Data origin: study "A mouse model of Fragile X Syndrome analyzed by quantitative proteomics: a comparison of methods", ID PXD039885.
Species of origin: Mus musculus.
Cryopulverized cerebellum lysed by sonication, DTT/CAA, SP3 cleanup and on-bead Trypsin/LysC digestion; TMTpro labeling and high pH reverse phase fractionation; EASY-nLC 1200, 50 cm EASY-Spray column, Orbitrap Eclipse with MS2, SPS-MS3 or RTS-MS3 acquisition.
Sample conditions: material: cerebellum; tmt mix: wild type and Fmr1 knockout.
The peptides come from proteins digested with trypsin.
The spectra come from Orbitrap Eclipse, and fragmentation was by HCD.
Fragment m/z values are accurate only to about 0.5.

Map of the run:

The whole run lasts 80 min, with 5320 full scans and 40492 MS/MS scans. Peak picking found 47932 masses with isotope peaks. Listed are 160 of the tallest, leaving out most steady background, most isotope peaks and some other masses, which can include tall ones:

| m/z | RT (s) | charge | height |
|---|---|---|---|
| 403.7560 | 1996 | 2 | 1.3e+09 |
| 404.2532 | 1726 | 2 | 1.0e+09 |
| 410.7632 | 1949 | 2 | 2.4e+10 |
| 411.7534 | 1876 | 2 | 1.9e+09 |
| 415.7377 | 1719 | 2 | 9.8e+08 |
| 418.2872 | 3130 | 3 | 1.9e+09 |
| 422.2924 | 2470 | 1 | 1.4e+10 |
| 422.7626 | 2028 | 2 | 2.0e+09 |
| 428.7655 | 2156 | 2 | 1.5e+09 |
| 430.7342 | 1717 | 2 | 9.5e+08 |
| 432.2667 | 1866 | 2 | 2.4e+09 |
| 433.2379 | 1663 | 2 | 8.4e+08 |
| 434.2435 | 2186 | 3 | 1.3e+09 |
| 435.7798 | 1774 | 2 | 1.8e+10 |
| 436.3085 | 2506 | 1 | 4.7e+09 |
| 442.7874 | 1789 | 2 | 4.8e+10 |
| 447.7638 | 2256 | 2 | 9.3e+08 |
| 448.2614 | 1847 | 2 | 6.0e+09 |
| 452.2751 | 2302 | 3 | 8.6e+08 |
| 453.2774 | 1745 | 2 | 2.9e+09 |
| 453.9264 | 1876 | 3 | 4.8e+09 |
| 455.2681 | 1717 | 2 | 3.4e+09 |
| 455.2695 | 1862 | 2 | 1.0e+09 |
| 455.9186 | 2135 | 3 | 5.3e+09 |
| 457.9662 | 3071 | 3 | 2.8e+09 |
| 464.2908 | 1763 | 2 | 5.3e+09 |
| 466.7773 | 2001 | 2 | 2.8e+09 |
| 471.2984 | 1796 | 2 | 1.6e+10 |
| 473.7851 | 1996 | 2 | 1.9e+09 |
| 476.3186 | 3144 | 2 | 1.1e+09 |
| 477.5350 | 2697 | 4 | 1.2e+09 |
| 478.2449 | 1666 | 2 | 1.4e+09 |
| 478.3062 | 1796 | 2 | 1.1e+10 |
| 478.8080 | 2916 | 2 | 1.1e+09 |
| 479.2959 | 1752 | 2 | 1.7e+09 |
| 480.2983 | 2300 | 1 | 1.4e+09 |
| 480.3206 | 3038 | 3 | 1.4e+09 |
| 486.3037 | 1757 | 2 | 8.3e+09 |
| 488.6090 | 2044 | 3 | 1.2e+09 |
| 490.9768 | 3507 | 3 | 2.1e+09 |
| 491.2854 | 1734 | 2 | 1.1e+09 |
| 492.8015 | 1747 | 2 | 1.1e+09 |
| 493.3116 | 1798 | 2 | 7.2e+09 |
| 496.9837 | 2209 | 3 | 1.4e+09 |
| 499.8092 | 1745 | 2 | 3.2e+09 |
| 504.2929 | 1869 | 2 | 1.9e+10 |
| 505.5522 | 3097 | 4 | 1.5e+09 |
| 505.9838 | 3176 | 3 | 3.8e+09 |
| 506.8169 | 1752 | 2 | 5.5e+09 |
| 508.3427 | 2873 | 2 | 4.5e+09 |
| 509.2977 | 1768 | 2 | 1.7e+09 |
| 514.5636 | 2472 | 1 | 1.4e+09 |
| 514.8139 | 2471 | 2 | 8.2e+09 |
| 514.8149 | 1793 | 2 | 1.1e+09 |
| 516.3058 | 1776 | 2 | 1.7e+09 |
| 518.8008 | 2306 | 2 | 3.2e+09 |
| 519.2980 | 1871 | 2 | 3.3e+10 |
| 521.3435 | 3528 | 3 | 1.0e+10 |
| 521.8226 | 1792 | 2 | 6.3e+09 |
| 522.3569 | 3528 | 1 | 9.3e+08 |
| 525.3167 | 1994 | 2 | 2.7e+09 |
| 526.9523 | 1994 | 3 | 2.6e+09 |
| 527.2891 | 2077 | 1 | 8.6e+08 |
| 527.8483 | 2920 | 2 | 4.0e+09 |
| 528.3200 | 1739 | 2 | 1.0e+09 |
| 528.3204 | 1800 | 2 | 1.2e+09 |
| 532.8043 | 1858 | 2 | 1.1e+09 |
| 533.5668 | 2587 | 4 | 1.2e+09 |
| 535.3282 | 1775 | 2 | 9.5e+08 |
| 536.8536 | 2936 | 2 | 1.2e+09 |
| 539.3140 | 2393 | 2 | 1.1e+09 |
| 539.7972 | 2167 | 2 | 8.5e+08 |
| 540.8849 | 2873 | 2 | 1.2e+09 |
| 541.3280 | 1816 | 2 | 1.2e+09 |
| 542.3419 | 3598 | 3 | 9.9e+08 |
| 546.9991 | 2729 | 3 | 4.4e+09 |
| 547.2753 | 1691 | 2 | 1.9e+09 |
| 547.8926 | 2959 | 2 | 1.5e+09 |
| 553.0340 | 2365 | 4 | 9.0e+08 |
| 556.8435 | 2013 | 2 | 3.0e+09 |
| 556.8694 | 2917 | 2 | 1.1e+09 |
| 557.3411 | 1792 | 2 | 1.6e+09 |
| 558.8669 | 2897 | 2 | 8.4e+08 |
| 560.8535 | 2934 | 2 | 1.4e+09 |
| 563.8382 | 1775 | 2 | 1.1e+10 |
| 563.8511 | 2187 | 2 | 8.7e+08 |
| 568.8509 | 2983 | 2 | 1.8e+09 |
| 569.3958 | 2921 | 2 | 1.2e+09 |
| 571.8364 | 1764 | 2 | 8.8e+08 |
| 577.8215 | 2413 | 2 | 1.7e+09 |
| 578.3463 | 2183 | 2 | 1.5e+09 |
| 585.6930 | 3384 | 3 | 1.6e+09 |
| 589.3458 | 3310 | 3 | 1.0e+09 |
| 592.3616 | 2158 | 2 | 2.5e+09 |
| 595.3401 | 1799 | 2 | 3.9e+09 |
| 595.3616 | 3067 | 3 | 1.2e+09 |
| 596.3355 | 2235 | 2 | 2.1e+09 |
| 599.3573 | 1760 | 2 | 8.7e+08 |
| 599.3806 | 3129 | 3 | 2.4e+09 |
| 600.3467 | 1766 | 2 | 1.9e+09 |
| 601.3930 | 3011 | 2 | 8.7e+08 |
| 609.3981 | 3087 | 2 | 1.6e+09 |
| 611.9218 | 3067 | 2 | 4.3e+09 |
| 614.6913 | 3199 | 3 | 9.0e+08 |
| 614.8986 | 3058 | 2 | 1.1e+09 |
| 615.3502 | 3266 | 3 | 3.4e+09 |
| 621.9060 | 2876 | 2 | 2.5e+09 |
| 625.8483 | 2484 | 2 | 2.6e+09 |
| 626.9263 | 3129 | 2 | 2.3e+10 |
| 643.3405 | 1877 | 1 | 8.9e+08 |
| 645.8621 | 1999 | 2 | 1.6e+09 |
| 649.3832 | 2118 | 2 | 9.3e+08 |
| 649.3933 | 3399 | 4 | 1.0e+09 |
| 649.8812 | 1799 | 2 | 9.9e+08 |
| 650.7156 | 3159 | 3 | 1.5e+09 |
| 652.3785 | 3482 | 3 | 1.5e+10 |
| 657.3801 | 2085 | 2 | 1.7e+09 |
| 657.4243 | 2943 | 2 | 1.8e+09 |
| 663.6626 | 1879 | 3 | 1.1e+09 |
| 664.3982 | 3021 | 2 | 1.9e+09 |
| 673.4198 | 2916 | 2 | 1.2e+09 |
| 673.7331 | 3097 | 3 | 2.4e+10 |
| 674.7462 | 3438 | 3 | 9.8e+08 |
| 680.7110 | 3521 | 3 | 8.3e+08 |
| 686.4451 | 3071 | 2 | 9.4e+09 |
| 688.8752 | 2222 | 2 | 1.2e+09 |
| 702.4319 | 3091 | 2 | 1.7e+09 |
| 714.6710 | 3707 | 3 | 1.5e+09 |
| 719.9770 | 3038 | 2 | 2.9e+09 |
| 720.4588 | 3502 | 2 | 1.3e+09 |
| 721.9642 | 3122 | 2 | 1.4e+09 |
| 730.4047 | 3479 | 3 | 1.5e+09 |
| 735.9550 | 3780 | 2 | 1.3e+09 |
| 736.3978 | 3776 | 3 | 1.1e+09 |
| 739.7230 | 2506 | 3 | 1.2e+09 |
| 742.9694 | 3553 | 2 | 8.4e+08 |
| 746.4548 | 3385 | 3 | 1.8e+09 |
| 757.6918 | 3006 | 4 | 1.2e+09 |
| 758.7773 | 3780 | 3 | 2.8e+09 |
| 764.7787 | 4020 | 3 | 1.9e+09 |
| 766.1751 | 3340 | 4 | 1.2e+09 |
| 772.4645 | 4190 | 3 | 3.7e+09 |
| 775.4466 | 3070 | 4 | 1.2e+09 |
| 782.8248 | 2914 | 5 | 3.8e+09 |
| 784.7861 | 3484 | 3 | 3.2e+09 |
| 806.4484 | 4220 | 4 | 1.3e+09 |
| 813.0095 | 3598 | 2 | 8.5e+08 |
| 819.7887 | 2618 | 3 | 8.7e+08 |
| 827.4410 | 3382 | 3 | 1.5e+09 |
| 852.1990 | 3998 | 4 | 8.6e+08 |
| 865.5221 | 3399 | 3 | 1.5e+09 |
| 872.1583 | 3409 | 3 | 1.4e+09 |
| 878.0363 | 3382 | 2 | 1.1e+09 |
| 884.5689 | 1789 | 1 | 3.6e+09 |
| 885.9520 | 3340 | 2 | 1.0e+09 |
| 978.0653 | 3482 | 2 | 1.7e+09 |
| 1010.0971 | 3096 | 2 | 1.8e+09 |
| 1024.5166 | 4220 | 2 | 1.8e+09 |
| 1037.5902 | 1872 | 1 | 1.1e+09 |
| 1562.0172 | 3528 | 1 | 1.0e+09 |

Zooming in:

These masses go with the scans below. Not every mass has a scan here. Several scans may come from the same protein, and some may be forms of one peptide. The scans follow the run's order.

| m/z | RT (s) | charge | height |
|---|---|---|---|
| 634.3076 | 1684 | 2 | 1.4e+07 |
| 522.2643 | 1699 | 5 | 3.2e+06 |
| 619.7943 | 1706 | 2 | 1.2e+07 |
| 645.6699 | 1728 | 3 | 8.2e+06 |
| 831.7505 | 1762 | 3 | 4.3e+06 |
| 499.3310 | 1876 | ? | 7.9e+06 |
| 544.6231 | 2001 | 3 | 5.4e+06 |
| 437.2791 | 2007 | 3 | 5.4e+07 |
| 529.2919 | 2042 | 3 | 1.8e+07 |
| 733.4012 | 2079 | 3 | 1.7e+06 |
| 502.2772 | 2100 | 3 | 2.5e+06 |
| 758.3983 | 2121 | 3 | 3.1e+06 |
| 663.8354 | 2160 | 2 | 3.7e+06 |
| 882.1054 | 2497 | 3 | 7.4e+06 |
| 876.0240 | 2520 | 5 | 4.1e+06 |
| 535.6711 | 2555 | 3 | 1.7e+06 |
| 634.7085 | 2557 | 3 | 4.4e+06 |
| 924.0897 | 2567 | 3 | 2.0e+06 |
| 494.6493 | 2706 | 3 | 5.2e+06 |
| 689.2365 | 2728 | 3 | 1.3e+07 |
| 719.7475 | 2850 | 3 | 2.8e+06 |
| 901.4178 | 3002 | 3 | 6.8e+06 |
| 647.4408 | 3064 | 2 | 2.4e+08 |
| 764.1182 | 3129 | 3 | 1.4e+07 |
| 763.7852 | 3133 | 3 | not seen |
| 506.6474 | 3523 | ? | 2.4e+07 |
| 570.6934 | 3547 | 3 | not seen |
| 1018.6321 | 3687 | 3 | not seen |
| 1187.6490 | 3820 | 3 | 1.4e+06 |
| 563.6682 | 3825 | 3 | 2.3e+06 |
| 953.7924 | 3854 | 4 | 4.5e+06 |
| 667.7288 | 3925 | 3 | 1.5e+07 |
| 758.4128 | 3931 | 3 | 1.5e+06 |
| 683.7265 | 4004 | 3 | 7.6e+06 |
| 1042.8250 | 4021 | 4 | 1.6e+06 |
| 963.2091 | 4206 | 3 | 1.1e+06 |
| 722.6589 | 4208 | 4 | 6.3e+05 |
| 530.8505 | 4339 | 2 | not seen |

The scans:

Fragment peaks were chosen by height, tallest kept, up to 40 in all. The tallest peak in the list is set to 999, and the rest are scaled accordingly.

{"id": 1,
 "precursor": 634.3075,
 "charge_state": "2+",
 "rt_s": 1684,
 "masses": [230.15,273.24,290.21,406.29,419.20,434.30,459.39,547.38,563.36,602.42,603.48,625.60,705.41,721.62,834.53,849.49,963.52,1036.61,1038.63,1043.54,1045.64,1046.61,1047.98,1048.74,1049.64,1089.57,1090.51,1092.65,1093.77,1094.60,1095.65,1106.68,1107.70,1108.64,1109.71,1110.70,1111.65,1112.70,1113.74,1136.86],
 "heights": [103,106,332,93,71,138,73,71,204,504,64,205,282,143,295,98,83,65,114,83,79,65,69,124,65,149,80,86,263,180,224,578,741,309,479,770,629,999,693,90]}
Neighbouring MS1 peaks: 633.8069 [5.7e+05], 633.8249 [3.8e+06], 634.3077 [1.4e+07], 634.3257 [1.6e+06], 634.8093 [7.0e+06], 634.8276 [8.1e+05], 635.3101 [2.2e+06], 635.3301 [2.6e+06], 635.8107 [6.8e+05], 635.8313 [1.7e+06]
Top hit: [TMTpro]-EEASQEDR
Match probability: 99%
Fragment matches: 290.21 -> y2 | 834.53 -> y7 | 705.41 -> y6 | 625.60 -> parent-H2O^2+ | 563.36 -> b2 | 434.30 -> b1 | 273.24 -> y2-NH3 | 849.49 -> b5 | 406.29 -> a1 | 547.38 -> y4 | 419.20 -> y3

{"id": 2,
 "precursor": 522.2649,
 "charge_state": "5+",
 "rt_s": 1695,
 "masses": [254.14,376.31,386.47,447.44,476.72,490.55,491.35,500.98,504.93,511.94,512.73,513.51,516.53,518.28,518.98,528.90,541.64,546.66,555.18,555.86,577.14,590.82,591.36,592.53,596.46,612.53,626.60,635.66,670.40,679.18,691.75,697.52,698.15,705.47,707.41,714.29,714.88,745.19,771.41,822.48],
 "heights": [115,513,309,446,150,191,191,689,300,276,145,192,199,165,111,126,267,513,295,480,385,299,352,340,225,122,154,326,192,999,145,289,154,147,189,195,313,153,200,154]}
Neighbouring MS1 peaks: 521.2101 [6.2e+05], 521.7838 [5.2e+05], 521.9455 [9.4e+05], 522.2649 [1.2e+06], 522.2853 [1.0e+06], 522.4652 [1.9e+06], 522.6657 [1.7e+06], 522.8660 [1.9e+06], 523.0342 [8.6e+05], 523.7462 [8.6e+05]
Top hit: [TMTpro]-AAAPRPPGSAASGRPHDDTDSNR
Match probability: 99%
Fragment matches: 679.18 -> y12^2+ | 376.31 -> y3 or b1 | 447.44 -> b2 | 635.66 -> y11^2+ | 386.47 -> b5^2+ | 511.94 -> b8^2+ | 771.41 -> b5 | 714.29 -> y13^2+ | 490.55 -> a3 | 707.41 -> y6 | 518.28 -> b3 or b14^3+ | 822.48 -> y7 | 626.60 -> b11^2+ or y11-H2O^2+ | 528.90 -> y9^2+ | 518.98 -> parent-H2O^5+

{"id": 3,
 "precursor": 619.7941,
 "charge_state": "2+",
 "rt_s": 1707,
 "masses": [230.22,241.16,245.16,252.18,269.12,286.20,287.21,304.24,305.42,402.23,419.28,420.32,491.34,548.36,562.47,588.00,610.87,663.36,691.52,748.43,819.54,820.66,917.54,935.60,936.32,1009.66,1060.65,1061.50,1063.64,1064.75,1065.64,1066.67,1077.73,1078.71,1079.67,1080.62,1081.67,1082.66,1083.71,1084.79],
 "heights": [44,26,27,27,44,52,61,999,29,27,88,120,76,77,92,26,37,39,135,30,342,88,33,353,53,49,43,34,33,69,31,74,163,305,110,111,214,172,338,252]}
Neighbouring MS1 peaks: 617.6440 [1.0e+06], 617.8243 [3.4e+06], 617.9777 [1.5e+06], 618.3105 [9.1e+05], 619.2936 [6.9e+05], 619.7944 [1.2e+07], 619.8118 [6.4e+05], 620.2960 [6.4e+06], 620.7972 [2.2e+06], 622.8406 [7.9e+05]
Top hit: [TMTpro]-DAAEEDER
Match probability: 99%
Fragment matches: 304.24 -> y2 | 935.60 -> b6 | 819.54 -> y7 | 691.52 -> b4 | 420.32 -> b1 | 562.47 -> b3 | 419.28 -> y3 | 548.36 -> y4 | 491.34 -> b2 | 1064.75 -> b7 | 287.21 -> y2-NH3 | 286.20 -> y2-H2O | 610.87 -> parent-H2O^2+ | 917.54 -> b6-H2O | 1065.64 -> b7 iso1 | 748.43 -> y6 | 402.23 -> y3-NH3

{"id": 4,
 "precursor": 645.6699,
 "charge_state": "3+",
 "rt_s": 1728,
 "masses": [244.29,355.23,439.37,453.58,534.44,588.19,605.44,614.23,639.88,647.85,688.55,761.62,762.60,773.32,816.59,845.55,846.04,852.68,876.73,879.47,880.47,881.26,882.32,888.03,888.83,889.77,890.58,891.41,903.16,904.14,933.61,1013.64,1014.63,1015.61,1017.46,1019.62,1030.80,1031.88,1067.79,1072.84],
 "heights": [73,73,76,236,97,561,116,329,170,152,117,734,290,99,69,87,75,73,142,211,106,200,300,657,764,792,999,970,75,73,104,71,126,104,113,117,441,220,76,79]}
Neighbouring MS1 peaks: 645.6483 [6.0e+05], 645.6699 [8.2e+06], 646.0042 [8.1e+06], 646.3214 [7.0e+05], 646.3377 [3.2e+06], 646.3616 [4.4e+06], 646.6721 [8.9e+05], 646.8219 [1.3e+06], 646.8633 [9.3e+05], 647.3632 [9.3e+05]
Top hit: [TMTpro]-SAAAGSRPGDGGSLGSGAR
Match probability: 99%
Fragment matches: 761.62 -> y9 | 588.19 -> b10^2+ | 1030.80 -> y12 | 762.60 -> y9 iso1 | 453.58 -> b7^2+ | 1031.88 -> y12 iso1 | 881.26 -> b18^2+ | 639.88 -> parent-H2O^3+ | 876.73 -> y10 | 688.55 -> b13^2+ | 605.44 -> b4 | 933.61 -> y11 | 534.44 -> b3 | 845.55 -> b17^2+ | 1013.64 -> y12-NH3

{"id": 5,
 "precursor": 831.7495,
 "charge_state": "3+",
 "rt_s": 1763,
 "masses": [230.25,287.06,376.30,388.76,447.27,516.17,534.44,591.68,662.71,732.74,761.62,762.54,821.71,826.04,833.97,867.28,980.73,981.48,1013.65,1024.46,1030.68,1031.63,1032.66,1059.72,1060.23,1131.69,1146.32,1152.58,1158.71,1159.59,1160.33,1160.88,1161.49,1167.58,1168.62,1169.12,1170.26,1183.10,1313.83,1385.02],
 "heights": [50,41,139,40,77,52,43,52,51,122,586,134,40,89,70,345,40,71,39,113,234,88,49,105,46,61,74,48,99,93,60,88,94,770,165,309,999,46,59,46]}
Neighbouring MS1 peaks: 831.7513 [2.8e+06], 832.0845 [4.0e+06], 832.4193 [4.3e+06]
Relative to scan 4, this peptide measures about 558.24 Da heavier. Shared peaks include scan 4's y9 and y12. Moved by the same mass, divided by the ion's charge: that scan's b7^2+ to 732.74 (b15^2+ here), b10^2+ to 867.28 (b18^2+ here), b18^2+ to 1160.33 (b26^2+ here).
Top hit: [TMTpro]-AASGAGGSSAAAGSRPGDGGSLGSGAR
Match probability: 85%
Other candidates: anything else [15%]
Fragment matches: 761.62 -> y9 | 867.28 -> b18^2+ | 1030.68 -> y12 | 376.30 -> b1 | 762.54 -> y9 iso1 | 732.74 -> b15^2+ | 1024.46 -> y25^2+ or b22^2+ | 1059.72 -> y26^2+ | 826.04 -> parent-H2O^3+ | 1031.63 -> y12 iso1 | 1160.33 -> b26^2+ | 534.44 -> b3 | 980.73 -> y24^2+ | 388.76 -> b7^2+ | 1013.65 -> y12-NH3

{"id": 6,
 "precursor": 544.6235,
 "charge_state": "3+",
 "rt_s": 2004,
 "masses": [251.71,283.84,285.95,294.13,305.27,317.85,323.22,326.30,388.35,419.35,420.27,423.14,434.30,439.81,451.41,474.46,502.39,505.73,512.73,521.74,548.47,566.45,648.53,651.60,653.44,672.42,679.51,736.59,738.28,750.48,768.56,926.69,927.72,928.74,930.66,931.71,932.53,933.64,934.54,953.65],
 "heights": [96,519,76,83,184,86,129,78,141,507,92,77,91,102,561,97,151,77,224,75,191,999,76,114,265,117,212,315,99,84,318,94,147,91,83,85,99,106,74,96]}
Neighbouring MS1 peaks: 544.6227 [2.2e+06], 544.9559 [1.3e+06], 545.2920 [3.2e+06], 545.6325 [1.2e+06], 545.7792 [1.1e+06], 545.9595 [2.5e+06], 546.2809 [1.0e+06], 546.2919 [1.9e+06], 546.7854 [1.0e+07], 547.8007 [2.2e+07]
Top hit: [TMTpro]-NM[Oxidation]IGQDSDK[TMTpro]
Match probability: 99%
Fragment matches: 566.45 -> y2 or b2 | 451.41 -> y1 | 283.84 -> y2^2+ or b2^2+ | 419.35 -> b1 | 768.56 -> y4 | 736.59 -> b4 | 653.44 -> y3 | 679.51 -> b3 | 548.47 -> y2-H2O or b2-H2O | 651.60 -> a3 | 439.81 -> y5-H2O^2+ | 953.65 -> y6 | 420.27 -> b1 iso1 | 750.48 -> y4-H2O

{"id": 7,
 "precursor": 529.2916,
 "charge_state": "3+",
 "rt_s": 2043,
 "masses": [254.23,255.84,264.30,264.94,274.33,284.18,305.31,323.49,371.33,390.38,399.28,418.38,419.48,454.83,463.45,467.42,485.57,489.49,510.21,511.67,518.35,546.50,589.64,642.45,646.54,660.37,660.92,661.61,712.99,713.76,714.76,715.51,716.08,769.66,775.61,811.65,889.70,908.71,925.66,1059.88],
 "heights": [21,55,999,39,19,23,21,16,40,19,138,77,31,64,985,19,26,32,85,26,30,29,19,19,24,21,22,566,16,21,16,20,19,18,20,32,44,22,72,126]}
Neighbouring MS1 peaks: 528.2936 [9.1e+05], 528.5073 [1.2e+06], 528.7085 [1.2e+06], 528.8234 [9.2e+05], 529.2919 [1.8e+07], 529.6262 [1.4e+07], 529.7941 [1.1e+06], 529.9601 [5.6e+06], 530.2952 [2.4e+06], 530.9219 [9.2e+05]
Top hit: [TMTpro]-LAGDPGEDPRVR
Match probability: 99%
Fragment matches: 264.30 -> y4^2+ | 463.45 -> y8^2+ | 661.61 -> b4 | 399.28 -> b6-H2O^2+ | 1059.88 -> b8 | 510.21 -> y4-NH3 | 418.38 -> b1 | 925.66 -> y8 | 489.49 -> b2 | 518.35 -> a3 | 546.50 -> b3

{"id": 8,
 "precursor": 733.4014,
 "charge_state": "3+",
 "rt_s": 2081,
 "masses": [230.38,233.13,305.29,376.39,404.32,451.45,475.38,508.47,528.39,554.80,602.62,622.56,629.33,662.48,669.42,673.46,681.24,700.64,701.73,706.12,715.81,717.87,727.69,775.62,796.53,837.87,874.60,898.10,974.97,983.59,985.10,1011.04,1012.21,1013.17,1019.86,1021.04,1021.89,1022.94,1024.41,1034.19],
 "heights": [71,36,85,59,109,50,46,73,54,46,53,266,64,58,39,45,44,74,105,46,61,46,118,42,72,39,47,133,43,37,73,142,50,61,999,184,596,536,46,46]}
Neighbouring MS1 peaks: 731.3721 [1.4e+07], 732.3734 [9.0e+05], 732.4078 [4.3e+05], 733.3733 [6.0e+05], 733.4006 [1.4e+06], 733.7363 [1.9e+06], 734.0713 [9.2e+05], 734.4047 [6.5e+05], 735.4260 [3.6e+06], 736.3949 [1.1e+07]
Top hit: [TMTpro]-VAENGVSERDTEVGK[TMTpro]
Match probability: 99%
Fragment matches: 898.10 -> y14^2+ | 727.69 -> parent-H2O^3+ | 404.32 -> b1 | 508.47 -> y2 | 796.53 -> b12^2+ | 376.39 -> a1 | 451.45 -> y1 | 475.38 -> b2 | 775.62 -> b5

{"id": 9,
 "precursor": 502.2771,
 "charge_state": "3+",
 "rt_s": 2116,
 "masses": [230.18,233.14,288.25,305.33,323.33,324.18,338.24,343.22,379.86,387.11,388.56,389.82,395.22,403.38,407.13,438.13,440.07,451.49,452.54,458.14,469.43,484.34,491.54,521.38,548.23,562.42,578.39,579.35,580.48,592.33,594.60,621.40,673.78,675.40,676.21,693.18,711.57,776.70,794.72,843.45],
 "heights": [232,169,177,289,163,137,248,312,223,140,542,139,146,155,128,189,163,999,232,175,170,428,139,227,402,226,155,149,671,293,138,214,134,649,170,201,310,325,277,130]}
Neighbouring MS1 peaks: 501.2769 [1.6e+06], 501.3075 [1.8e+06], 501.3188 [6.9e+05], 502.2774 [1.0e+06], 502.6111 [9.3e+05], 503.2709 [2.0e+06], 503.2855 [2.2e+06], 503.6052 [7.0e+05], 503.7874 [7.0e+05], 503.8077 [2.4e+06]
Top hit: [TMTpro]-ESATTMEK[TMTpro]
Match probability: 99%
Fragment matches: 451.49 -> y1 | 580.48 -> y2 | 711.57 -> y3 | 592.33 -> b3 | 452.54 -> y1 iso1 | 521.38 -> b2 | 562.42 -> y2-H2O | 407.13 -> y4^2+

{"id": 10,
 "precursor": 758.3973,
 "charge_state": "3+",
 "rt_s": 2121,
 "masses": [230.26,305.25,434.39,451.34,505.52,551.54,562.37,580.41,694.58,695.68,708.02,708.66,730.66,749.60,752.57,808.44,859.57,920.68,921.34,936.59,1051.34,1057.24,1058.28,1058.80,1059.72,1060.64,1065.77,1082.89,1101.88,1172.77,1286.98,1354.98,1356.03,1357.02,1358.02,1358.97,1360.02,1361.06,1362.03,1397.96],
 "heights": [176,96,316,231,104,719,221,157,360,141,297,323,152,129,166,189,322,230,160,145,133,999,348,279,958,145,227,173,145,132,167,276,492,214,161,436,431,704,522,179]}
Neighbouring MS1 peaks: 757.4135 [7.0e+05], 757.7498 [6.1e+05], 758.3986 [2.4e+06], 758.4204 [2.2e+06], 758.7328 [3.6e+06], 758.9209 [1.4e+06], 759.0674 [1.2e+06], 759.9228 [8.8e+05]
Top hit: [TMTpro]-EAGPAEPTDSSGALQGGLRR
Match probability: 80%
Other candidates: anything else [20%]
Fragment matches: 551.54 -> y11^2+ | 859.57 -> b6 | 434.39 -> b1 | 708.02 -> y14^2+ | 920.68 -> y19^2+ | 562.37 -> b3 | 752.57 -> parent-H2O^3+ | 730.66 -> b5 | 1101.88 -> y11 | 1172.77 -> b9 | 505.52 -> b2

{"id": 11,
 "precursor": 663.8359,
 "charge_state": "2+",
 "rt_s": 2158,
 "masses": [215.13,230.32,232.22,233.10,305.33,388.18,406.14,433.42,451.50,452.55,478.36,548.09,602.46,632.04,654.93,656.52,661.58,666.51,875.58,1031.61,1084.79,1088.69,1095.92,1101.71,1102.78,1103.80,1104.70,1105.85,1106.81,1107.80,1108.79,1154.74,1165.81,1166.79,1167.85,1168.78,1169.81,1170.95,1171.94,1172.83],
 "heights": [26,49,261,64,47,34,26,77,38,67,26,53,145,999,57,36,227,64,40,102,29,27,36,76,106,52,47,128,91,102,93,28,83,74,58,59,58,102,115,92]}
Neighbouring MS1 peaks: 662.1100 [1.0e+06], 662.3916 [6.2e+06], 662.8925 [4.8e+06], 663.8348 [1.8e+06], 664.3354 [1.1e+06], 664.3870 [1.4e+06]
Top hit: [TMTpro]-M[Oxidation]VDLGSGDGR
Match probability: 99%
Fragment matches: 232.22 -> y2 | 661.58 -> y7 | 452.55 -> b1 | 666.51 -> b3 | 654.93 -> parent-H2O^2+ | 875.58 -> y9 | 215.13 -> y2-NH3

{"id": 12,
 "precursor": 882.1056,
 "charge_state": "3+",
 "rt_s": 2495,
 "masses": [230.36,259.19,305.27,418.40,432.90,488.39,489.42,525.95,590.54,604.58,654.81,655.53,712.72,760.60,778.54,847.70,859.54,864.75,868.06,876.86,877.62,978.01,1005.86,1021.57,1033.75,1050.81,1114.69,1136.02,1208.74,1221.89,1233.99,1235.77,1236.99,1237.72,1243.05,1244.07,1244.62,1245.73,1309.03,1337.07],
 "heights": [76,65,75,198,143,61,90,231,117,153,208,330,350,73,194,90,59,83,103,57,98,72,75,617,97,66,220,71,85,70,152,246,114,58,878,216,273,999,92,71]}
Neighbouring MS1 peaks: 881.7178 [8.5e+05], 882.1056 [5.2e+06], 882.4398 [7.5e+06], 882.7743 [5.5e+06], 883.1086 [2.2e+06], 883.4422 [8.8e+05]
Top hit: [TMTpro]-IADSSVQTDDEEGEGRYLVTR
Match probability: 99%
Fragment matches: 712.72 -> y12^2+ | 1235.77 -> b20^2+ | 525.95 -> y9^2+ | 654.81 -> y11^2+ | 418.40 -> b1 | 778.54 -> b5 | 604.58 -> b3 | 432.90 -> y7^2+ | 590.54 -> y10^2+ | 877.62 -> b6 | 489.42 -> b2 | 864.75 -> y7 | 760.60 -> b5-H2O | 1136.02 -> b18^2+ | 1221.89 -> b9 | 1050.81 -> y9 | 259.19 -> y2-NH3 | 488.39 -> y4 | 859.54 -> b6-H2O

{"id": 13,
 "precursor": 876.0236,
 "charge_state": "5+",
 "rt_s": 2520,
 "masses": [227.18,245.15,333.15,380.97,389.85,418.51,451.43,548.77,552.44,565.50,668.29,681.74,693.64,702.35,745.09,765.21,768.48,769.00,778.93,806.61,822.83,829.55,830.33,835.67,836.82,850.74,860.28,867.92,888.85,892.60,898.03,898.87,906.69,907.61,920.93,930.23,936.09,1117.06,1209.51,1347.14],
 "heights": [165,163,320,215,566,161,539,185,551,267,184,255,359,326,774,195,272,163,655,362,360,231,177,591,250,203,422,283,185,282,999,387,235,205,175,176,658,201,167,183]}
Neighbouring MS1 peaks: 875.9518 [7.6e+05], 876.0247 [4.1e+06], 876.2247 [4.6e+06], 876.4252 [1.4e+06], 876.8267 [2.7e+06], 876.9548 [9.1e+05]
Top hit: [TMTpro]-K[TMTpro]DK[TMTpro]EDDGGEDDDANC[Carbamidomethyl]NLIC[Carbamidomethyl]GDEYGPETK[TMTpro]
Match probability: 90%
Fragment matches: 898.03 -> b16^3+ | 835.67 -> y5 | 389.85 -> y4^2+ | 552.44 -> y2 | 451.43 -> y1 | 806.61 -> b14^3+ | 822.83 -> b6^2+ | 681.74 -> y3 | 836.82 -> y5 iso1 | 765.21 -> b5^2+ | 1209.51 -> b14^2+ | 418.51 -> y5^2+

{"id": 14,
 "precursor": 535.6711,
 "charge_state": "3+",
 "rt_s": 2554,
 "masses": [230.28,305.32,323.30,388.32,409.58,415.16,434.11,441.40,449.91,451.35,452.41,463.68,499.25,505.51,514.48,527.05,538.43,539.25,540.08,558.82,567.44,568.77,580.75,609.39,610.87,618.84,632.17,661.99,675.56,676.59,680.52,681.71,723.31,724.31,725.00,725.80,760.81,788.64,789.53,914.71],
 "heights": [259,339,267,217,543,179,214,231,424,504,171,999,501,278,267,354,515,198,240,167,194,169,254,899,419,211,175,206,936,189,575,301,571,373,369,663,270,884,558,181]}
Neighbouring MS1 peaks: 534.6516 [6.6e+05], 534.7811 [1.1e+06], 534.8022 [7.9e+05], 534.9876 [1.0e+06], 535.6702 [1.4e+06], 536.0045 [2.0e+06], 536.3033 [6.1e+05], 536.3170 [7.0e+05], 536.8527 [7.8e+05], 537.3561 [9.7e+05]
Top hit: [TMTpro]-SILGLHAASK[TMTpro]
Match probability: 99%
Fragment matches: 463.68 -> b6^2+ | 675.56 -> b4 | 609.39 -> y3 | 788.64 -> b5 | 680.52 -> y4 | 789.53 -> b5 iso1 | 409.58 -> y5^2+ | 538.43 -> y2 | 451.35 -> y1 | 499.25 -> b7^2+ | 681.71 -> y4 iso1 | 505.51 -> b2 | 539.25 -> y2 iso1 | 676.59 -> b4 iso1 | 452.41 -> y1 iso1

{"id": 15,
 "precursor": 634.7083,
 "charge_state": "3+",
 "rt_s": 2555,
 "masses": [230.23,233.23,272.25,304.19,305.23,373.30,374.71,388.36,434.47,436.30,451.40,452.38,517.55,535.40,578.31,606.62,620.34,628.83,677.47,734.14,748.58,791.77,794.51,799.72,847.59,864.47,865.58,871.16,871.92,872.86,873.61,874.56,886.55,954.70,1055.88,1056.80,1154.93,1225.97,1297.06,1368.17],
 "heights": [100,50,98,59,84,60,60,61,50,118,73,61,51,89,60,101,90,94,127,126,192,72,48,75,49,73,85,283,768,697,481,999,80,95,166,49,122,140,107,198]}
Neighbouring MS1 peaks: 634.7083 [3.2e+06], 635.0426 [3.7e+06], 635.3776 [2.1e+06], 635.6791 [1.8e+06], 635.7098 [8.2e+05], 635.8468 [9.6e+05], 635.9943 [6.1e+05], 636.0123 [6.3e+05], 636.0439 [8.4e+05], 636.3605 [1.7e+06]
Top hit: [TMTpro]-MVAAAVTYSK[TMTpro]PR
Match probability: 99%
Fragment matches: 1368.17 -> y10 | 748.58 -> b5 | 1055.88 -> y6 | 1225.97 -> y8 | 677.47 -> b4 | 734.14 -> y11^2+ | 1154.93 -> y7 | 436.30 -> b1 | 1297.06 -> y9 | 606.62 -> b3 | 272.25 -> y2 | 954.70 -> y5 | 628.83 -> parent-H2O^3+ | 535.40 -> b2 | 791.77 -> y4 | 578.31 -> y7^2+ | 517.55 -> b2-H2O | 847.59 -> b6 | 1056.80 -> y6 iso1

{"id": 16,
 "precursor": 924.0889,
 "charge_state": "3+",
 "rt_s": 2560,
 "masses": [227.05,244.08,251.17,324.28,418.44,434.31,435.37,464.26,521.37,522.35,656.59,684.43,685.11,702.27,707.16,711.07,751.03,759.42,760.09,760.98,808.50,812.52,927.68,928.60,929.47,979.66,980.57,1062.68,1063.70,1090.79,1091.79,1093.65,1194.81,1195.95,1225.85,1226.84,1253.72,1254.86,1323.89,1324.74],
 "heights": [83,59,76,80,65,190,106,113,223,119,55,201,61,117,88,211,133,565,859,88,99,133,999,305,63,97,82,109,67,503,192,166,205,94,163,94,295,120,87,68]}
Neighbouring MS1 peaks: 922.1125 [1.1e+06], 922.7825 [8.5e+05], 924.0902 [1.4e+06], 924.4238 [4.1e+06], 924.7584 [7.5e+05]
Top hit: [TMTpro]-ESYQDYYPPETNGNTGGASPYR
Match probability: 99%
Fragment matches: 927.68 -> b5 | 759.42 -> y15^2+ | 1090.79 -> b6 | 928.60 -> b5 iso1 | 1253.72 -> b7 | 521.37 -> b2 | 711.07 -> y14^2+ | 1194.81 -> y12 | 684.43 -> b3 | 1091.79 -> b6 iso1 | 434.31 -> b1 | 1093.65 -> y11 | 812.52 -> b4 | 1254.86 -> b7 iso1 | 522.35 -> y4 | 1062.68 -> a6 | 435.37 -> y3 | 808.50 -> y8 | 979.66 -> y10 | 1195.95 -> y12 iso1 | 418.44 -> y3-NH3 | 656.59 -> a3

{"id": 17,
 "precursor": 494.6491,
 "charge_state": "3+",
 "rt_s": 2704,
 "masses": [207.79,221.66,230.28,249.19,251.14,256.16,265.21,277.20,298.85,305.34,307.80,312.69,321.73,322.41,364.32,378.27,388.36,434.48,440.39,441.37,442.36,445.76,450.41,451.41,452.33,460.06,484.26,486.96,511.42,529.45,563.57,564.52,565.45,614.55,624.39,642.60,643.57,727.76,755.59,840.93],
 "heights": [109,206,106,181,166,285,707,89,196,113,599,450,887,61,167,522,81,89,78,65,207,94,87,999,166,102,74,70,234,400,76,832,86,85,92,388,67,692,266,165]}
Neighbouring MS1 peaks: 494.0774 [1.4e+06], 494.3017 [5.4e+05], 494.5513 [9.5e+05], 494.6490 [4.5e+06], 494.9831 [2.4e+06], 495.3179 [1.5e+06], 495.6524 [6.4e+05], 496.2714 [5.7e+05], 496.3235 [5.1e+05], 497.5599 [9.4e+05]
Top hit: [TMTpro]-HSLLYLK[TMTpro]
Match probability: 99%
Fragment matches: 451.41 -> y1 | 321.73 -> b3^2+ | 564.52 -> y2 | 265.21 -> b2^2+ | 727.76 -> y3 | 378.27 -> b4^2+ | 529.45 -> b2 | 642.60 -> b3 | 755.59 -> b4 | 511.42 -> b2-H2O | 442.36 -> b1 | 364.32 -> y3^2+ | 452.33 -> y1 iso1 | 460.06 -> b5^2+ | 434.48 -> y1-NH3 | 565.45 -> y2 iso1 | 614.55 -> a3 | 643.57 -> b3 iso1

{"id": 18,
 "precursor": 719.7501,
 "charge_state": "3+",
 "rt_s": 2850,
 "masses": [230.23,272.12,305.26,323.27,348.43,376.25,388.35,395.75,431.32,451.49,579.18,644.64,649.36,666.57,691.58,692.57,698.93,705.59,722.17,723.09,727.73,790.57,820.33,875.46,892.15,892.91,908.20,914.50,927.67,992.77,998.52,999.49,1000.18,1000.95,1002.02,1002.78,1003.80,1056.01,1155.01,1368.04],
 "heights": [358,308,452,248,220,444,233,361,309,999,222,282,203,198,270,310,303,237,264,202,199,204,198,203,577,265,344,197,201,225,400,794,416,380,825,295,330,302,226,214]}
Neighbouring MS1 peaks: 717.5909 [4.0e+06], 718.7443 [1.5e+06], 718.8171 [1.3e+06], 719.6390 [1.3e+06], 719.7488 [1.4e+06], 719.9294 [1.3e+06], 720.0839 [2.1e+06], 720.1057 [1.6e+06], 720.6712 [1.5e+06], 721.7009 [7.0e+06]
Compared with scan 15, the neutral mass is about 255.13 Da heavier. The peaks in common include that scan's y2, y6, y7 and y10. Moved by the same mass: that scan's b1 to 691.58 (b4 here), b2 to 790.57 (b5 here), b5 to 1003.80 (b8 here).
Top hit: [TMTpro]-APSMVAAAVTYSK[TMTpro]PR
Match probability: 99%
Fragment matches: 376.25 -> b1 | 1003.80 -> b8 | 272.12 -> y2 | 1056.01 -> y6 | 691.58 -> b4 | 1155.01 -> y7 | 348.43 -> a1 | 1368.04 -> y10 | 790.57 -> b5 | 649.36 -> y9^2+ | 727.73 -> b12^2+

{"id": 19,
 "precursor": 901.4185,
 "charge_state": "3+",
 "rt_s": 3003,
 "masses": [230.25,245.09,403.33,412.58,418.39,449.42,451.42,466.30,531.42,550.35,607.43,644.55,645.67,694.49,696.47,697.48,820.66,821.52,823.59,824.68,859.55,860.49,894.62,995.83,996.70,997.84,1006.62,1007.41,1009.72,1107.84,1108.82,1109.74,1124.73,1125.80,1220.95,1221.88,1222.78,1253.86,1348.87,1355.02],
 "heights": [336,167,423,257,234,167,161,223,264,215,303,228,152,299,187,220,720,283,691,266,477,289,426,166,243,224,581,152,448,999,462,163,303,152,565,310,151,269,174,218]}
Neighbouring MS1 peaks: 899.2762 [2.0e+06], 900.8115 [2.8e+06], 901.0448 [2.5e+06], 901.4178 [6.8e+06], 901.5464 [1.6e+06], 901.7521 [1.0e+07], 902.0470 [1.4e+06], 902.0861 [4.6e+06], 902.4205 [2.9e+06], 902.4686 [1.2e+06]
Top hit: [TMTpro]-GTSGSEADDETQLTFYTEQYR
Match probability: 99%
Fragment matches: 1107.84 -> y8 | 823.59 -> b6 | 1006.62 -> y7 | 1220.95 -> y9 | 859.55 -> y6 | 1108.82 -> y8 iso1 | 1009.72 -> b8 | 894.62 -> b7 | 1221.88 -> y9 iso1 | 1124.73 -> b9 | 607.43 -> b4 | 694.49 -> b5 | 860.49 -> y6 iso1 | 1253.86 -> b10 | 824.68 -> b6 iso1 | 412.58 -> b6^2+ | 466.30 -> y3 | 550.35 -> b3 | 696.47 -> y5 | 1348.87 -> y10 | 449.42 -> y3-NH3 | 1125.80 -> b9 iso1

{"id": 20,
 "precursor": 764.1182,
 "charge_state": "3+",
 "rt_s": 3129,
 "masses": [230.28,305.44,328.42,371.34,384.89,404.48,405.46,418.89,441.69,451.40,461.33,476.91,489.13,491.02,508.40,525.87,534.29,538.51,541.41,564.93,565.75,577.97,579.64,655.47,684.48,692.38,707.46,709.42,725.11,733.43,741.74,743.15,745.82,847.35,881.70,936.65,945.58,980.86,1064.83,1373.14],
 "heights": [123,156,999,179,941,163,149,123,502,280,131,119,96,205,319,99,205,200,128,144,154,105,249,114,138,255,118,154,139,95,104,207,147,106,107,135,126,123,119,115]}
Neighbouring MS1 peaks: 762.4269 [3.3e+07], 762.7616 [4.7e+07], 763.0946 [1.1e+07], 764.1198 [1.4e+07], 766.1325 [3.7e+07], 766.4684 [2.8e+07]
Top hit: [TMTpro]-VHNLLVSSLDTVQAGK[TMTpro] selected as M+1
Match probability: 99%
Fragment matches: 328.42 -> b3^2+ | 384.89 -> b4^2+ | 441.69 -> b5^2+ | 508.40 -> y2 | 451.40 -> y1 | 692.38 -> b10^2+ | 491.02 -> b6^2+ | 404.48 -> b1 | 541.41 -> b2 | 707.46 -> y4 | 655.47 -> b3 or y10^2+ | 881.70 -> b5 | 577.97 -> b8^2+

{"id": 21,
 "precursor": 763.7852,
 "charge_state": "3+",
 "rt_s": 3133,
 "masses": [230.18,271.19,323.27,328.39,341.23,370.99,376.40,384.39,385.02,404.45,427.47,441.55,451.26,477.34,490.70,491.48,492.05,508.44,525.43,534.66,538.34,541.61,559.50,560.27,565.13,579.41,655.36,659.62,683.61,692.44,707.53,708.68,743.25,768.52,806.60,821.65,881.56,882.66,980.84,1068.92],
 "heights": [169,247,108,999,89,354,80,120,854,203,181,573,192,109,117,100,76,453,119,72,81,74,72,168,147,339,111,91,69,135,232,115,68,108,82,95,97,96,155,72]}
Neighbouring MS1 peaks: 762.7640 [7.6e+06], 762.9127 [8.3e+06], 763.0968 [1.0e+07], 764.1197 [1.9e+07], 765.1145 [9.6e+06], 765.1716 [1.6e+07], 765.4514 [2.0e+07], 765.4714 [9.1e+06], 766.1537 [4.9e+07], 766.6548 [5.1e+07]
Top hit: [TMTpro]-VHNLLVSSLDTVQAGK[TMTpro]
Match probability: 99%
Fragment matches: 328.39 -> b3^2+ | 385.02 -> b4^2+ | 441.55 -> b5^2+ | 508.44 -> y2 | 579.41 -> y3 | 271.19 -> b2^2+ | 707.53 -> y4 | 404.45 -> b1 | 451.26 -> y1 | 980.84 -> b6 | 708.68 -> y4 iso1 | 655.36 -> b3 or y10^2+ | 768.52 -> b4 | 881.56 -> b5 | 806.60 -> y5 | 376.40 -> a1 | 541.61 -> b2 | 534.66 -> b7^2+ | 559.50 -> y8-H2O^2+

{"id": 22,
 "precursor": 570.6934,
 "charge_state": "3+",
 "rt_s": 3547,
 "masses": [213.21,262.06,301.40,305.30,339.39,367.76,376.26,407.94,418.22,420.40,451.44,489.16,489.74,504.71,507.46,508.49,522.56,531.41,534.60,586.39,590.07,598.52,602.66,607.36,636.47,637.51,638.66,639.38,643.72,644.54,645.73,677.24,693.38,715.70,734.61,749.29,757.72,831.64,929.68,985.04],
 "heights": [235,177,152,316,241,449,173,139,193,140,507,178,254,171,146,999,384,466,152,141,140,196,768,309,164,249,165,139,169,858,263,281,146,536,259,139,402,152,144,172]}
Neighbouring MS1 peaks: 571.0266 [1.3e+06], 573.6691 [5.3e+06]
Top hit: [TMTpro]-LTSELQGLLK[TMTpro]
Match probability: 55%
Other candidates: [TMTpro]-LLLLC[Carbamidomethyl]RWK[TMTpro] [15%]; anything else [30%]
Fragment matches (best match): 508.49 -> b7-H2O^2+ | 451.44 -> y1 | 367.76 -> y4^2+ | 734.61 -> y4 | 339.39 -> y3^2+ | 418.22 -> b1 | 489.16 -> b6^2+

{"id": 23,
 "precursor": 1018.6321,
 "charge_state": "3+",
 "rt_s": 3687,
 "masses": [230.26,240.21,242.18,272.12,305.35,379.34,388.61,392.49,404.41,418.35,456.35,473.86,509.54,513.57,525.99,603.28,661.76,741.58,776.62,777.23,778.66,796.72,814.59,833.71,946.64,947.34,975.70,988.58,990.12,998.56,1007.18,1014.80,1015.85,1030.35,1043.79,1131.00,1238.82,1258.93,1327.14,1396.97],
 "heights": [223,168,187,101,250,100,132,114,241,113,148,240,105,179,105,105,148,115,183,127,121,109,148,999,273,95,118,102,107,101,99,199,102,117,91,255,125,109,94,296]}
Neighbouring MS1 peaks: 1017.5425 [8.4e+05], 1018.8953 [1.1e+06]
Top hit: no reliable match

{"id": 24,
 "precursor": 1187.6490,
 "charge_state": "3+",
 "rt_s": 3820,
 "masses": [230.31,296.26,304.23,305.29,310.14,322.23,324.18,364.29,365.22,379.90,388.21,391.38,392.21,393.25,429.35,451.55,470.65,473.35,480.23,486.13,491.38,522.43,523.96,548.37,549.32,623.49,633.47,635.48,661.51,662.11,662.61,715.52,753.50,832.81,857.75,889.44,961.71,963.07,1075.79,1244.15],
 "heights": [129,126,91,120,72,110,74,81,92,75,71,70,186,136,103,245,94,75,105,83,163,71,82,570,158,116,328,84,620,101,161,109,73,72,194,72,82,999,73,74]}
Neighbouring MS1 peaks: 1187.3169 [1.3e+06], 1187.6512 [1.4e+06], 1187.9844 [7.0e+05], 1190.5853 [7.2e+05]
Top hit: [TMTpro]-SVGIPVLC[Carbamidomethyl]LNATDDVFSPSHAIPIETAK[TMTpro] selected as M+1
Match probability: 90%
Fragment matches: 963.07 -> y6 | 661.51 -> b4 | 548.37 -> b3 | 633.47 -> a4 or y15-H2O^3+ | 451.55 -> y1 | 857.75 -> b6 | 392.21 -> b1 | 491.38 -> b2 | 549.32 -> b3 iso1 | 623.49 -> y3 | 429.35 -> b6^2+ | 486.13 -> b7^2+ | 364.29 -> a1 | 473.35 -> b2-H2O | 379.90 -> b5^2+ | 1075.79 -> y7 | 522.43 -> y2

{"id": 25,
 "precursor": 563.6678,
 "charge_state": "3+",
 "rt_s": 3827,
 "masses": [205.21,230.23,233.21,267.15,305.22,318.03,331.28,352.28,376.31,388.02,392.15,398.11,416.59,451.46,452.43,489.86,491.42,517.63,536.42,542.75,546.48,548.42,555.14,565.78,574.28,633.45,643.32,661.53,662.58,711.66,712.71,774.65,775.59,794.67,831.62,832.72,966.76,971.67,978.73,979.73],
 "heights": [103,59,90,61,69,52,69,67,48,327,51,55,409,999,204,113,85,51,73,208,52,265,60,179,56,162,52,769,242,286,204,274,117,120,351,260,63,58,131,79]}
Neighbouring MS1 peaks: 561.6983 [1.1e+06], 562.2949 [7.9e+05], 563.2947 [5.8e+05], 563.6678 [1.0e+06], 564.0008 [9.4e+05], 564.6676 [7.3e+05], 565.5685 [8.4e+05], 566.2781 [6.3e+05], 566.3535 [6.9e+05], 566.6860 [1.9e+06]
Top hit: [TMTpro]-ADGLLGM[Oxidation]FLK[TMTpro]
Match probability: 99%
Fragment matches: 451.46 -> y1 | 661.53 -> b4 | 416.59 -> b6^2+ | 831.62 -> b6 | 388.02 -> b5^2+ | 711.66 -> y3 | 774.65 -> b5 | 548.42 -> b3 | 662.58 -> b4 iso1 | 452.43 -> y1 iso1 | 633.45 -> a4 | 978.73 -> b7 | 775.59 -> b5 iso1 | 489.86 -> b7^2+ | 491.42 -> b2 | 979.73 -> b7 iso1 | 331.28 -> b4^2+ | 546.48 -> y2-H2O | 376.31 -> b1

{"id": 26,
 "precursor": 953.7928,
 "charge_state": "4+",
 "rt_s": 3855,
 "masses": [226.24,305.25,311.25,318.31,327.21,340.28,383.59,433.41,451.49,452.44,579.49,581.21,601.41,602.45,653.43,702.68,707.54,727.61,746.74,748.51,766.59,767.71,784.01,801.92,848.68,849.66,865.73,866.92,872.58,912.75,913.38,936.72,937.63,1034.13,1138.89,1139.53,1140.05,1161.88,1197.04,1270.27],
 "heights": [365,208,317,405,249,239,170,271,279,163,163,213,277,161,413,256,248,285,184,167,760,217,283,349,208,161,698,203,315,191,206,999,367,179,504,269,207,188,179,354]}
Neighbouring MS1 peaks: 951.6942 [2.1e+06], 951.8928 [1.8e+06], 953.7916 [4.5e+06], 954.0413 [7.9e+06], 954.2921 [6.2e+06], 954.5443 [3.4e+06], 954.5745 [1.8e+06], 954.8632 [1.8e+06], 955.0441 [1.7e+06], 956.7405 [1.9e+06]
Top hit: [TMTpro]-M[Oxidation]NSIVAPAGIFDPLELQELNSLK[TMTpro]QQK[TMTpro]
Match probability: 99%
Fragment matches: 936.72 -> b6 | 766.59 -> b4 | 1138.89 -> y14^2+ | 653.43 -> b3 | 937.63 -> b6 iso1 | 226.24 -> y1^2+ | 451.49 -> y1 | 433.41 -> y1-H2O or b5^2+ | 707.54 -> y3 | 767.71 -> b4 iso1 | 848.68 -> y9^2+ or b5-NH3 | 912.75 -> y10^2+ | 1161.88 -> b9 | 748.51 -> b4-H2O | 579.49 -> y2

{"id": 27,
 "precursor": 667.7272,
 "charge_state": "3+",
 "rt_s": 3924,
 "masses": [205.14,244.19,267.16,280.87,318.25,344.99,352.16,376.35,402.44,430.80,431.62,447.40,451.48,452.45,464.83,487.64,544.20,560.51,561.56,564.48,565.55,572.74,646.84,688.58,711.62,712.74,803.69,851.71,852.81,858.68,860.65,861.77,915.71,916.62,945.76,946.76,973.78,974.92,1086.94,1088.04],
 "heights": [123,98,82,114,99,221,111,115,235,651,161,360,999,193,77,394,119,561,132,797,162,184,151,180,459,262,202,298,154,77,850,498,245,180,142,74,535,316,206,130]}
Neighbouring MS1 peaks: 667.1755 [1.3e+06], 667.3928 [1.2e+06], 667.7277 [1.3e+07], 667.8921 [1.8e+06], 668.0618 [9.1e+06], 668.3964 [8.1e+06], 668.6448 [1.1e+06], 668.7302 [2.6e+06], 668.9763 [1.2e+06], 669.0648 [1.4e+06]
Top hit: [TMTpro]-AAIQDGLLGM[Oxidation]FLK[TMTpro]
Match probability: 99%
Fragment matches: 451.48 -> y1 | 860.65 -> b6 | 564.48 -> y2 | 430.80 -> b6^2+ | 560.51 -> b3 | 973.78 -> b7 | 861.77 -> b6 iso1 | 711.62 -> y3 | 487.64 -> b7^2+ | 447.40 -> b2 | 974.92 -> b7 iso1 | 712.74 -> y3 iso1 | 915.71 -> y5 | 402.44 -> b5^2+ | 344.99 -> b4^2+ | 1086.94 -> b8 | 803.69 -> b5 | 452.45 -> y1 iso1 | 572.74 -> b9^2+ | 916.62 -> y5 iso1 | 688.58 -> b4 | 565.55 -> y2 iso1 | 561.56 -> b3 iso1 | 1088.04 -> b8 iso1 | 544.20 -> b8^2+ | 376.35 -> b1 | 280.87 -> b3^2+ | 858.68 -> y4

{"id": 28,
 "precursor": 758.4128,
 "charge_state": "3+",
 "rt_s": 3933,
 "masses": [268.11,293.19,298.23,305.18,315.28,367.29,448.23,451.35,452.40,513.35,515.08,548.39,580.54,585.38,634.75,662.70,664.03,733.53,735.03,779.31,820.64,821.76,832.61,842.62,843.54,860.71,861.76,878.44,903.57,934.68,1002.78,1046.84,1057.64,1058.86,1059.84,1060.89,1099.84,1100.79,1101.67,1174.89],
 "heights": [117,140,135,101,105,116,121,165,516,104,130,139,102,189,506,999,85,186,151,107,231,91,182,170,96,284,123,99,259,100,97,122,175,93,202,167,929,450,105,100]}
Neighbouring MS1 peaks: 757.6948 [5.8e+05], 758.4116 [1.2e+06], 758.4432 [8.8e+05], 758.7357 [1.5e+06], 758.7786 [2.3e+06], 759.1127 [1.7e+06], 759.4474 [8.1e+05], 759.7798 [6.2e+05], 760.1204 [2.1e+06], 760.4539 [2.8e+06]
Top hit: [TMTpro]-FPLPTWQPVAVVGEGTDR
Match probability: 99%
Fragment matches: 662.70 -> b3 | 1099.84 -> y11 | 452.40 -> b1 or y9^2+ | 634.75 -> a3 or y6 | 1100.79 -> y11 iso1 | 860.71 -> b5 | 903.57 -> y9 | 820.64 -> b12^2+ | 733.53 -> y7 | 832.61 -> y8 | 842.62 -> b5-H2O | 861.76 -> b5 iso1 | 1046.84 -> b6 | 448.23 -> y4 | 1174.89 -> b7 | 1002.78 -> y10 | 843.54 -> b5-H2O iso1

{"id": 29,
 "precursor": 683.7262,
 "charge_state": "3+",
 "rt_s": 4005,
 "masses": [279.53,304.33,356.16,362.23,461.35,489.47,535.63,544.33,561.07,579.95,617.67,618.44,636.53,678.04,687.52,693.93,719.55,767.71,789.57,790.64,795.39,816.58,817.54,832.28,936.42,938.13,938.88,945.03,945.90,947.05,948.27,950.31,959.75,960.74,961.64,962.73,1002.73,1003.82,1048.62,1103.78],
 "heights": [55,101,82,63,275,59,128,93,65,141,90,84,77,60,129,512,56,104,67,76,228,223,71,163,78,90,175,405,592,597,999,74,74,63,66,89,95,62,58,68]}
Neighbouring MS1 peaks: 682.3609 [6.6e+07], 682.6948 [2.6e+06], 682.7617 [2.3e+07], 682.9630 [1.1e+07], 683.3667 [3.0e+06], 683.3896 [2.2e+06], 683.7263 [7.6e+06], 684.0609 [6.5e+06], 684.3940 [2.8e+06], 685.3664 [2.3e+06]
Top hit: [TMTpro]-GVPEELTGLLEYLRR
Match probability: 99%
Fragment matches: 461.35 -> b2 | 795.39 -> y13^2+ | 816.58 -> b5 | 687.52 -> b4 | 535.63 -> b8-H2O^2+ | 304.33 -> y4^2+ | 1002.73 -> y8-NH3 or a7 | 544.33 -> b8^2+ | 617.67 -> y10^2+ | 938.13 -> b14^2+ | 962.73 -> y7 | 817.54 -> b5 iso1 | 1103.78 -> y9-NH3 | 561.07 -> y9^2+ | 362.23 -> b1 | 678.04 -> parent-H2O^3+ | 719.55 -> y5-NH3

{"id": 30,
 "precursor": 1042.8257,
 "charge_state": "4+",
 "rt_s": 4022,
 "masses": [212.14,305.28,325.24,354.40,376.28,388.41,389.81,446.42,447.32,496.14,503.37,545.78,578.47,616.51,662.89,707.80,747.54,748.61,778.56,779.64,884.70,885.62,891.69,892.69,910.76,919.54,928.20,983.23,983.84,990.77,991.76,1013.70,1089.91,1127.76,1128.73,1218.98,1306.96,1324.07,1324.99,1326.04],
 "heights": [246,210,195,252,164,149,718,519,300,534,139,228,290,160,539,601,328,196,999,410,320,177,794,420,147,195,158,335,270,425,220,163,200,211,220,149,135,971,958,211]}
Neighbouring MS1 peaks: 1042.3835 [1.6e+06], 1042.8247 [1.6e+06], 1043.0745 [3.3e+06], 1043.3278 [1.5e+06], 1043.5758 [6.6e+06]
Top hit: [TMTpro]-AAMEALVVEVSK[TMTpro]QPNIISQLDPVNEHMLNTIR
Match probability: 99%
Fragment matches: 778.56 -> b5 | 891.69 -> b6 | 496.14 -> b7^2+ | 446.42 -> b6^2+ | 990.77 -> b7 | 892.69 -> b6 iso1 | 779.64 -> b5 iso1 | 983.23 -> b13^2+ | 747.54 -> y6 | 884.70 -> y7 | 578.47 -> b3 | 354.40 -> b4^2+ | 545.78 -> b8^2+ | 991.76 -> b7 iso1 | 1127.76 -> y9 | 1089.91 -> b8 | 748.61 -> y6 iso1 | 885.62 -> y7 iso1 | 1013.70 -> y8 | 616.51 -> y5 | 1218.98 -> b9 | 503.37 -> y4

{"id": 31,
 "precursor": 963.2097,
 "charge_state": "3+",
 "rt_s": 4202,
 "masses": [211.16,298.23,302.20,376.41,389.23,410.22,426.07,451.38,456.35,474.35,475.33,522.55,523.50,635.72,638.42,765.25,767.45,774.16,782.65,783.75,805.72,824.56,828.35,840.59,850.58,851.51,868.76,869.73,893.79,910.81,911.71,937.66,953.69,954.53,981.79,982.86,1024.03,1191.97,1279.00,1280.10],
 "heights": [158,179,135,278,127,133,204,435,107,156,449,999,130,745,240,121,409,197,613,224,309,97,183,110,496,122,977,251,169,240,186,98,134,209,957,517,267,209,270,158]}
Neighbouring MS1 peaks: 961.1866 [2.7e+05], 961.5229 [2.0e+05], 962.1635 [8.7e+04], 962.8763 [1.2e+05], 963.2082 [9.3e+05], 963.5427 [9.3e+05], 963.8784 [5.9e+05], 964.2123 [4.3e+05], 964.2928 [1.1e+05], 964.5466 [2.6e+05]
Top hit: [TMTpro]-AVYETIPLSPGM[Oxidation]GDLLQFIAK[TMTpro]
Match probability: 98%
Fragment matches: 522.55 -> y2 | 868.76 -> b5 | 981.79 -> b6 | 635.72 -> y3 | 782.65 -> y4 | 982.86 -> b6 iso1 | 850.58 -> b5-H2O | 475.33 -> b2 | 451.38 -> y1 | 767.45 -> b4 | 805.72 -> y12^2+ | 376.41 -> b1 | 1279.00 -> b9 | 1024.03 -> y6 | 869.73 -> b5 iso1 | 910.81 -> y5 | 638.42 -> b3 | 783.75 -> y4 iso1 | 954.53 -> y15^2+ | 1191.97 -> b8 | 893.79 -> y5-NH3 | 1280.10 -> b9 iso1 | 523.50 -> y2 iso1 | 851.51 -> b5-H2O iso1

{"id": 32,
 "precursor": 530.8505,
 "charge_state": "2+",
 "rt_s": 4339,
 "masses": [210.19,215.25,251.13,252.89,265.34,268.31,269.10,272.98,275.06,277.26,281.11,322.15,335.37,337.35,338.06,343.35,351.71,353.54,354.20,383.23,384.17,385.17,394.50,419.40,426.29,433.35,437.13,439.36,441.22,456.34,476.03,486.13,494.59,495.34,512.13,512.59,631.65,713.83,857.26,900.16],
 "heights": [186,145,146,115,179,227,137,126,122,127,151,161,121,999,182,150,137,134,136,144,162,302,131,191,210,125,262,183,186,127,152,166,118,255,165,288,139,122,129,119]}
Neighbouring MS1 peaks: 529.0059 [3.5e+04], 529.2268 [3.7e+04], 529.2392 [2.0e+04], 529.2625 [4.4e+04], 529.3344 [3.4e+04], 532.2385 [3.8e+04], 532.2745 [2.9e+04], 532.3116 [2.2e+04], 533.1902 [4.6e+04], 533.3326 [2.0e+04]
Top hit: no confident match

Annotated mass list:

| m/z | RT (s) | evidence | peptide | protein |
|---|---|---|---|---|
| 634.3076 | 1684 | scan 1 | [TMTpro]-EEASQEDR | Bsn |
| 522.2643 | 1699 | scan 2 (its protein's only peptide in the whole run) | [TMTpro]-AAAPRPPGSAASGRPHDDTDSNR | Wipf2 (rests on one peptide) |
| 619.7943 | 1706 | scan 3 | [TMTpro]-DAAEEDER | Bsn |
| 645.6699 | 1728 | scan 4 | [TMTpro]-SAAAGSRPGDGGSLGSGAR | Cdv3 |
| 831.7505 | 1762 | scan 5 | [TMTpro]-AASGAGGSSAAAGSRPGDGGSLGSGAR | Cdv3 |
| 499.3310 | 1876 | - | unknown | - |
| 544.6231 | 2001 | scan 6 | [TMTpro]-NM[Oxidation]IGQDSDK[TMTpro] | Vwa8 |
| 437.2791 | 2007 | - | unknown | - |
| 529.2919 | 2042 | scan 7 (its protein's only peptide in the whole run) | [TMTpro]-LAGDPGEDPRVR | Pdxp (rests on one peptide) |
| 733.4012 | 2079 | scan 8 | [TMTpro]-VAENGVSERDTEVGK[TMTpro] | Ehmt1 |
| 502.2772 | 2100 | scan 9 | [TMTpro]-ESATTMEK[TMTpro] | Heatr5b |
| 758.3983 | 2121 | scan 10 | [TMTpro]-EAGPAEPTDSSGALQGGLRR (uncertain) | Bsn, if the peptide is right |
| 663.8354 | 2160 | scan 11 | [TMTpro]-M[Oxidation]VDLGSGDGR | Antkmt |
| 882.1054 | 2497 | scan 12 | [TMTpro]-IADSSVQTDDEEGEGRYLVTR | Bsn |
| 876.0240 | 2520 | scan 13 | [TMTpro]-K[TMTpro]DK[TMTpro]EDDGGEDDDANC[Carbamidomethyl]NLIC[Carbamidomethyl]GDEYGPETK[TMTpro] | Dhx9 |
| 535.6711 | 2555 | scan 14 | [TMTpro]-SILGLHAASK[TMTpro] | Ehmt1 |
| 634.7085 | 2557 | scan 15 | [TMTpro]-MVAAAVTYSK[TMTpro]PR | Atp5mg |
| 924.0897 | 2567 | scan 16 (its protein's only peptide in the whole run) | [TMTpro]-ESYQDYYPPETNGNTGGASPYR | Apba2 (rests on one peptide) |
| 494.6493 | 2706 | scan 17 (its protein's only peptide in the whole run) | [TMTpro]-HSLLYLK[TMTpro] | Aatk (rests on one peptide) |
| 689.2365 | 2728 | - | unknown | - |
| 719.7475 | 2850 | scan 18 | [TMTpro]-APSMVAAAVTYSK[TMTpro]PR | Atp5mg |
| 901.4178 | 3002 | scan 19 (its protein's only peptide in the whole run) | [TMTpro]-GTSGSEADDETQLTFYTEQYR | Astn2 (rests on one peptide) |
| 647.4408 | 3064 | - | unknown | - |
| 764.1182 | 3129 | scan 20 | [TMTpro]-VHNLLVSSLDTVQAGK[TMTpro] selected as M+1 | Heatr5b |
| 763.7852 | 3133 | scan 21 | [TMTpro]-VHNLLVSSLDTVQAGK[TMTpro] | Heatr5b |
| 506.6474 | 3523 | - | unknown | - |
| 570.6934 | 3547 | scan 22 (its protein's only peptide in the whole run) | [TMTpro]-LTSELQGLLK[TMTpro] (uncertain) | Zkscan3, if the peptide is right (rests on one peptide) |
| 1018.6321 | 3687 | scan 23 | unknown | - |
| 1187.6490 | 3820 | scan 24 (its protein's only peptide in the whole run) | [TMTpro]-SVGIPVLC[Carbamidomethyl]LNATDDVFSPSHAIPIETAK[TMTpro] selected as M+1 | Abhd3 (rests on one peptide) |
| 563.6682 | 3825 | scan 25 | [TMTpro]-ADGLLGM[Oxidation]FLK[TMTpro] | a variant or close relative of Emc1 |
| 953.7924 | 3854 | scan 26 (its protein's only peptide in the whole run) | [TMTpro]-M[Oxidation]NSIVAPAGIFDPLELQELNSLK[TMTpro]QQK[TMTpro] | Slc22a4 (rests on one peptide) |
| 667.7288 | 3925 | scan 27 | [TMTpro]-AAIQDGLLGM[Oxidation]FLK[TMTpro] | Emc1 |
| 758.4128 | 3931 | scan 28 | [TMTpro]-FPLPTWQPVAVVGEGTDR | Antkmt |
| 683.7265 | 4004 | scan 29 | [TMTpro]-GVPEELTGLLEYLRR | Trpv2 |
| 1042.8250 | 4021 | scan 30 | [TMTpro]-AAMEALVVEVSK[TMTpro]QPNIISQLDPVNEHMLNTIR | Dhx9 |
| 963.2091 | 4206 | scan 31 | [TMTpro]-AVYETIPLSPGM[Oxidation]GDLLQFIAK[TMTpro] | Phospho1 |
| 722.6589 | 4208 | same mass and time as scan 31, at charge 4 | [TMTpro]-AVYETIPLSPGM[Oxidation]GDLLQFIAK[TMTpro] | Phospho1 |
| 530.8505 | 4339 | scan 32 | unknown | - |

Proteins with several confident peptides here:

- Scans 1, 3 and 12: 3 peptides of Protein bassoon (Bsn, O88737). These scans cover residues 2365-2372, 2588-2608 and 3438-3445 of its 3942 residues. Scan 10 may belong here too.
- Scans 4 and 5: 2 peptides of Protein CDV3 (Cdv3, Q4VAA2). These scans cover residues 31-57 of its 281 residues.
- Scans 8 and 14: 2 peptides of Histone-lysine N-methyltransferase EHMT1 (Ehmt1, Q5DW34). These scans cover residues 92-106 and 211-220 of its 1296 residues.
- Scans 9, 20 and 21: 2 peptides of HEAT repeat-containing protein 5B (Heatr5b, Q8C547). These scans cover residues 1388-1403 and 1412-1419 of its 2070 residues.
- Scans 11 and 28: 2 peptides of Adenine nucleotide translocase lysine N-methyltransferase (Antkmt, Q501J2). These scans cover residues 79-88 and 176-193 of its 229 residues.
- Scans 13 and 30: 2 peptides of ATP-dependent RNA helicase A (Dhx9, O70133). These scans cover residues 596-623 and 1106-1137 of its 1380 residues.
- Scans 15 and 18: 2 peptides of ATP synthase F(0) complex subunit g, mitochondrial (Atp5mg, Q9CPQ8). These scans cover residues 12-26 of its 103 residues.
- Scans 25 and 27: 2 peptides of ER membrane protein complex subunit 1 (Emc1, Q8C7X2) or of its close relatives.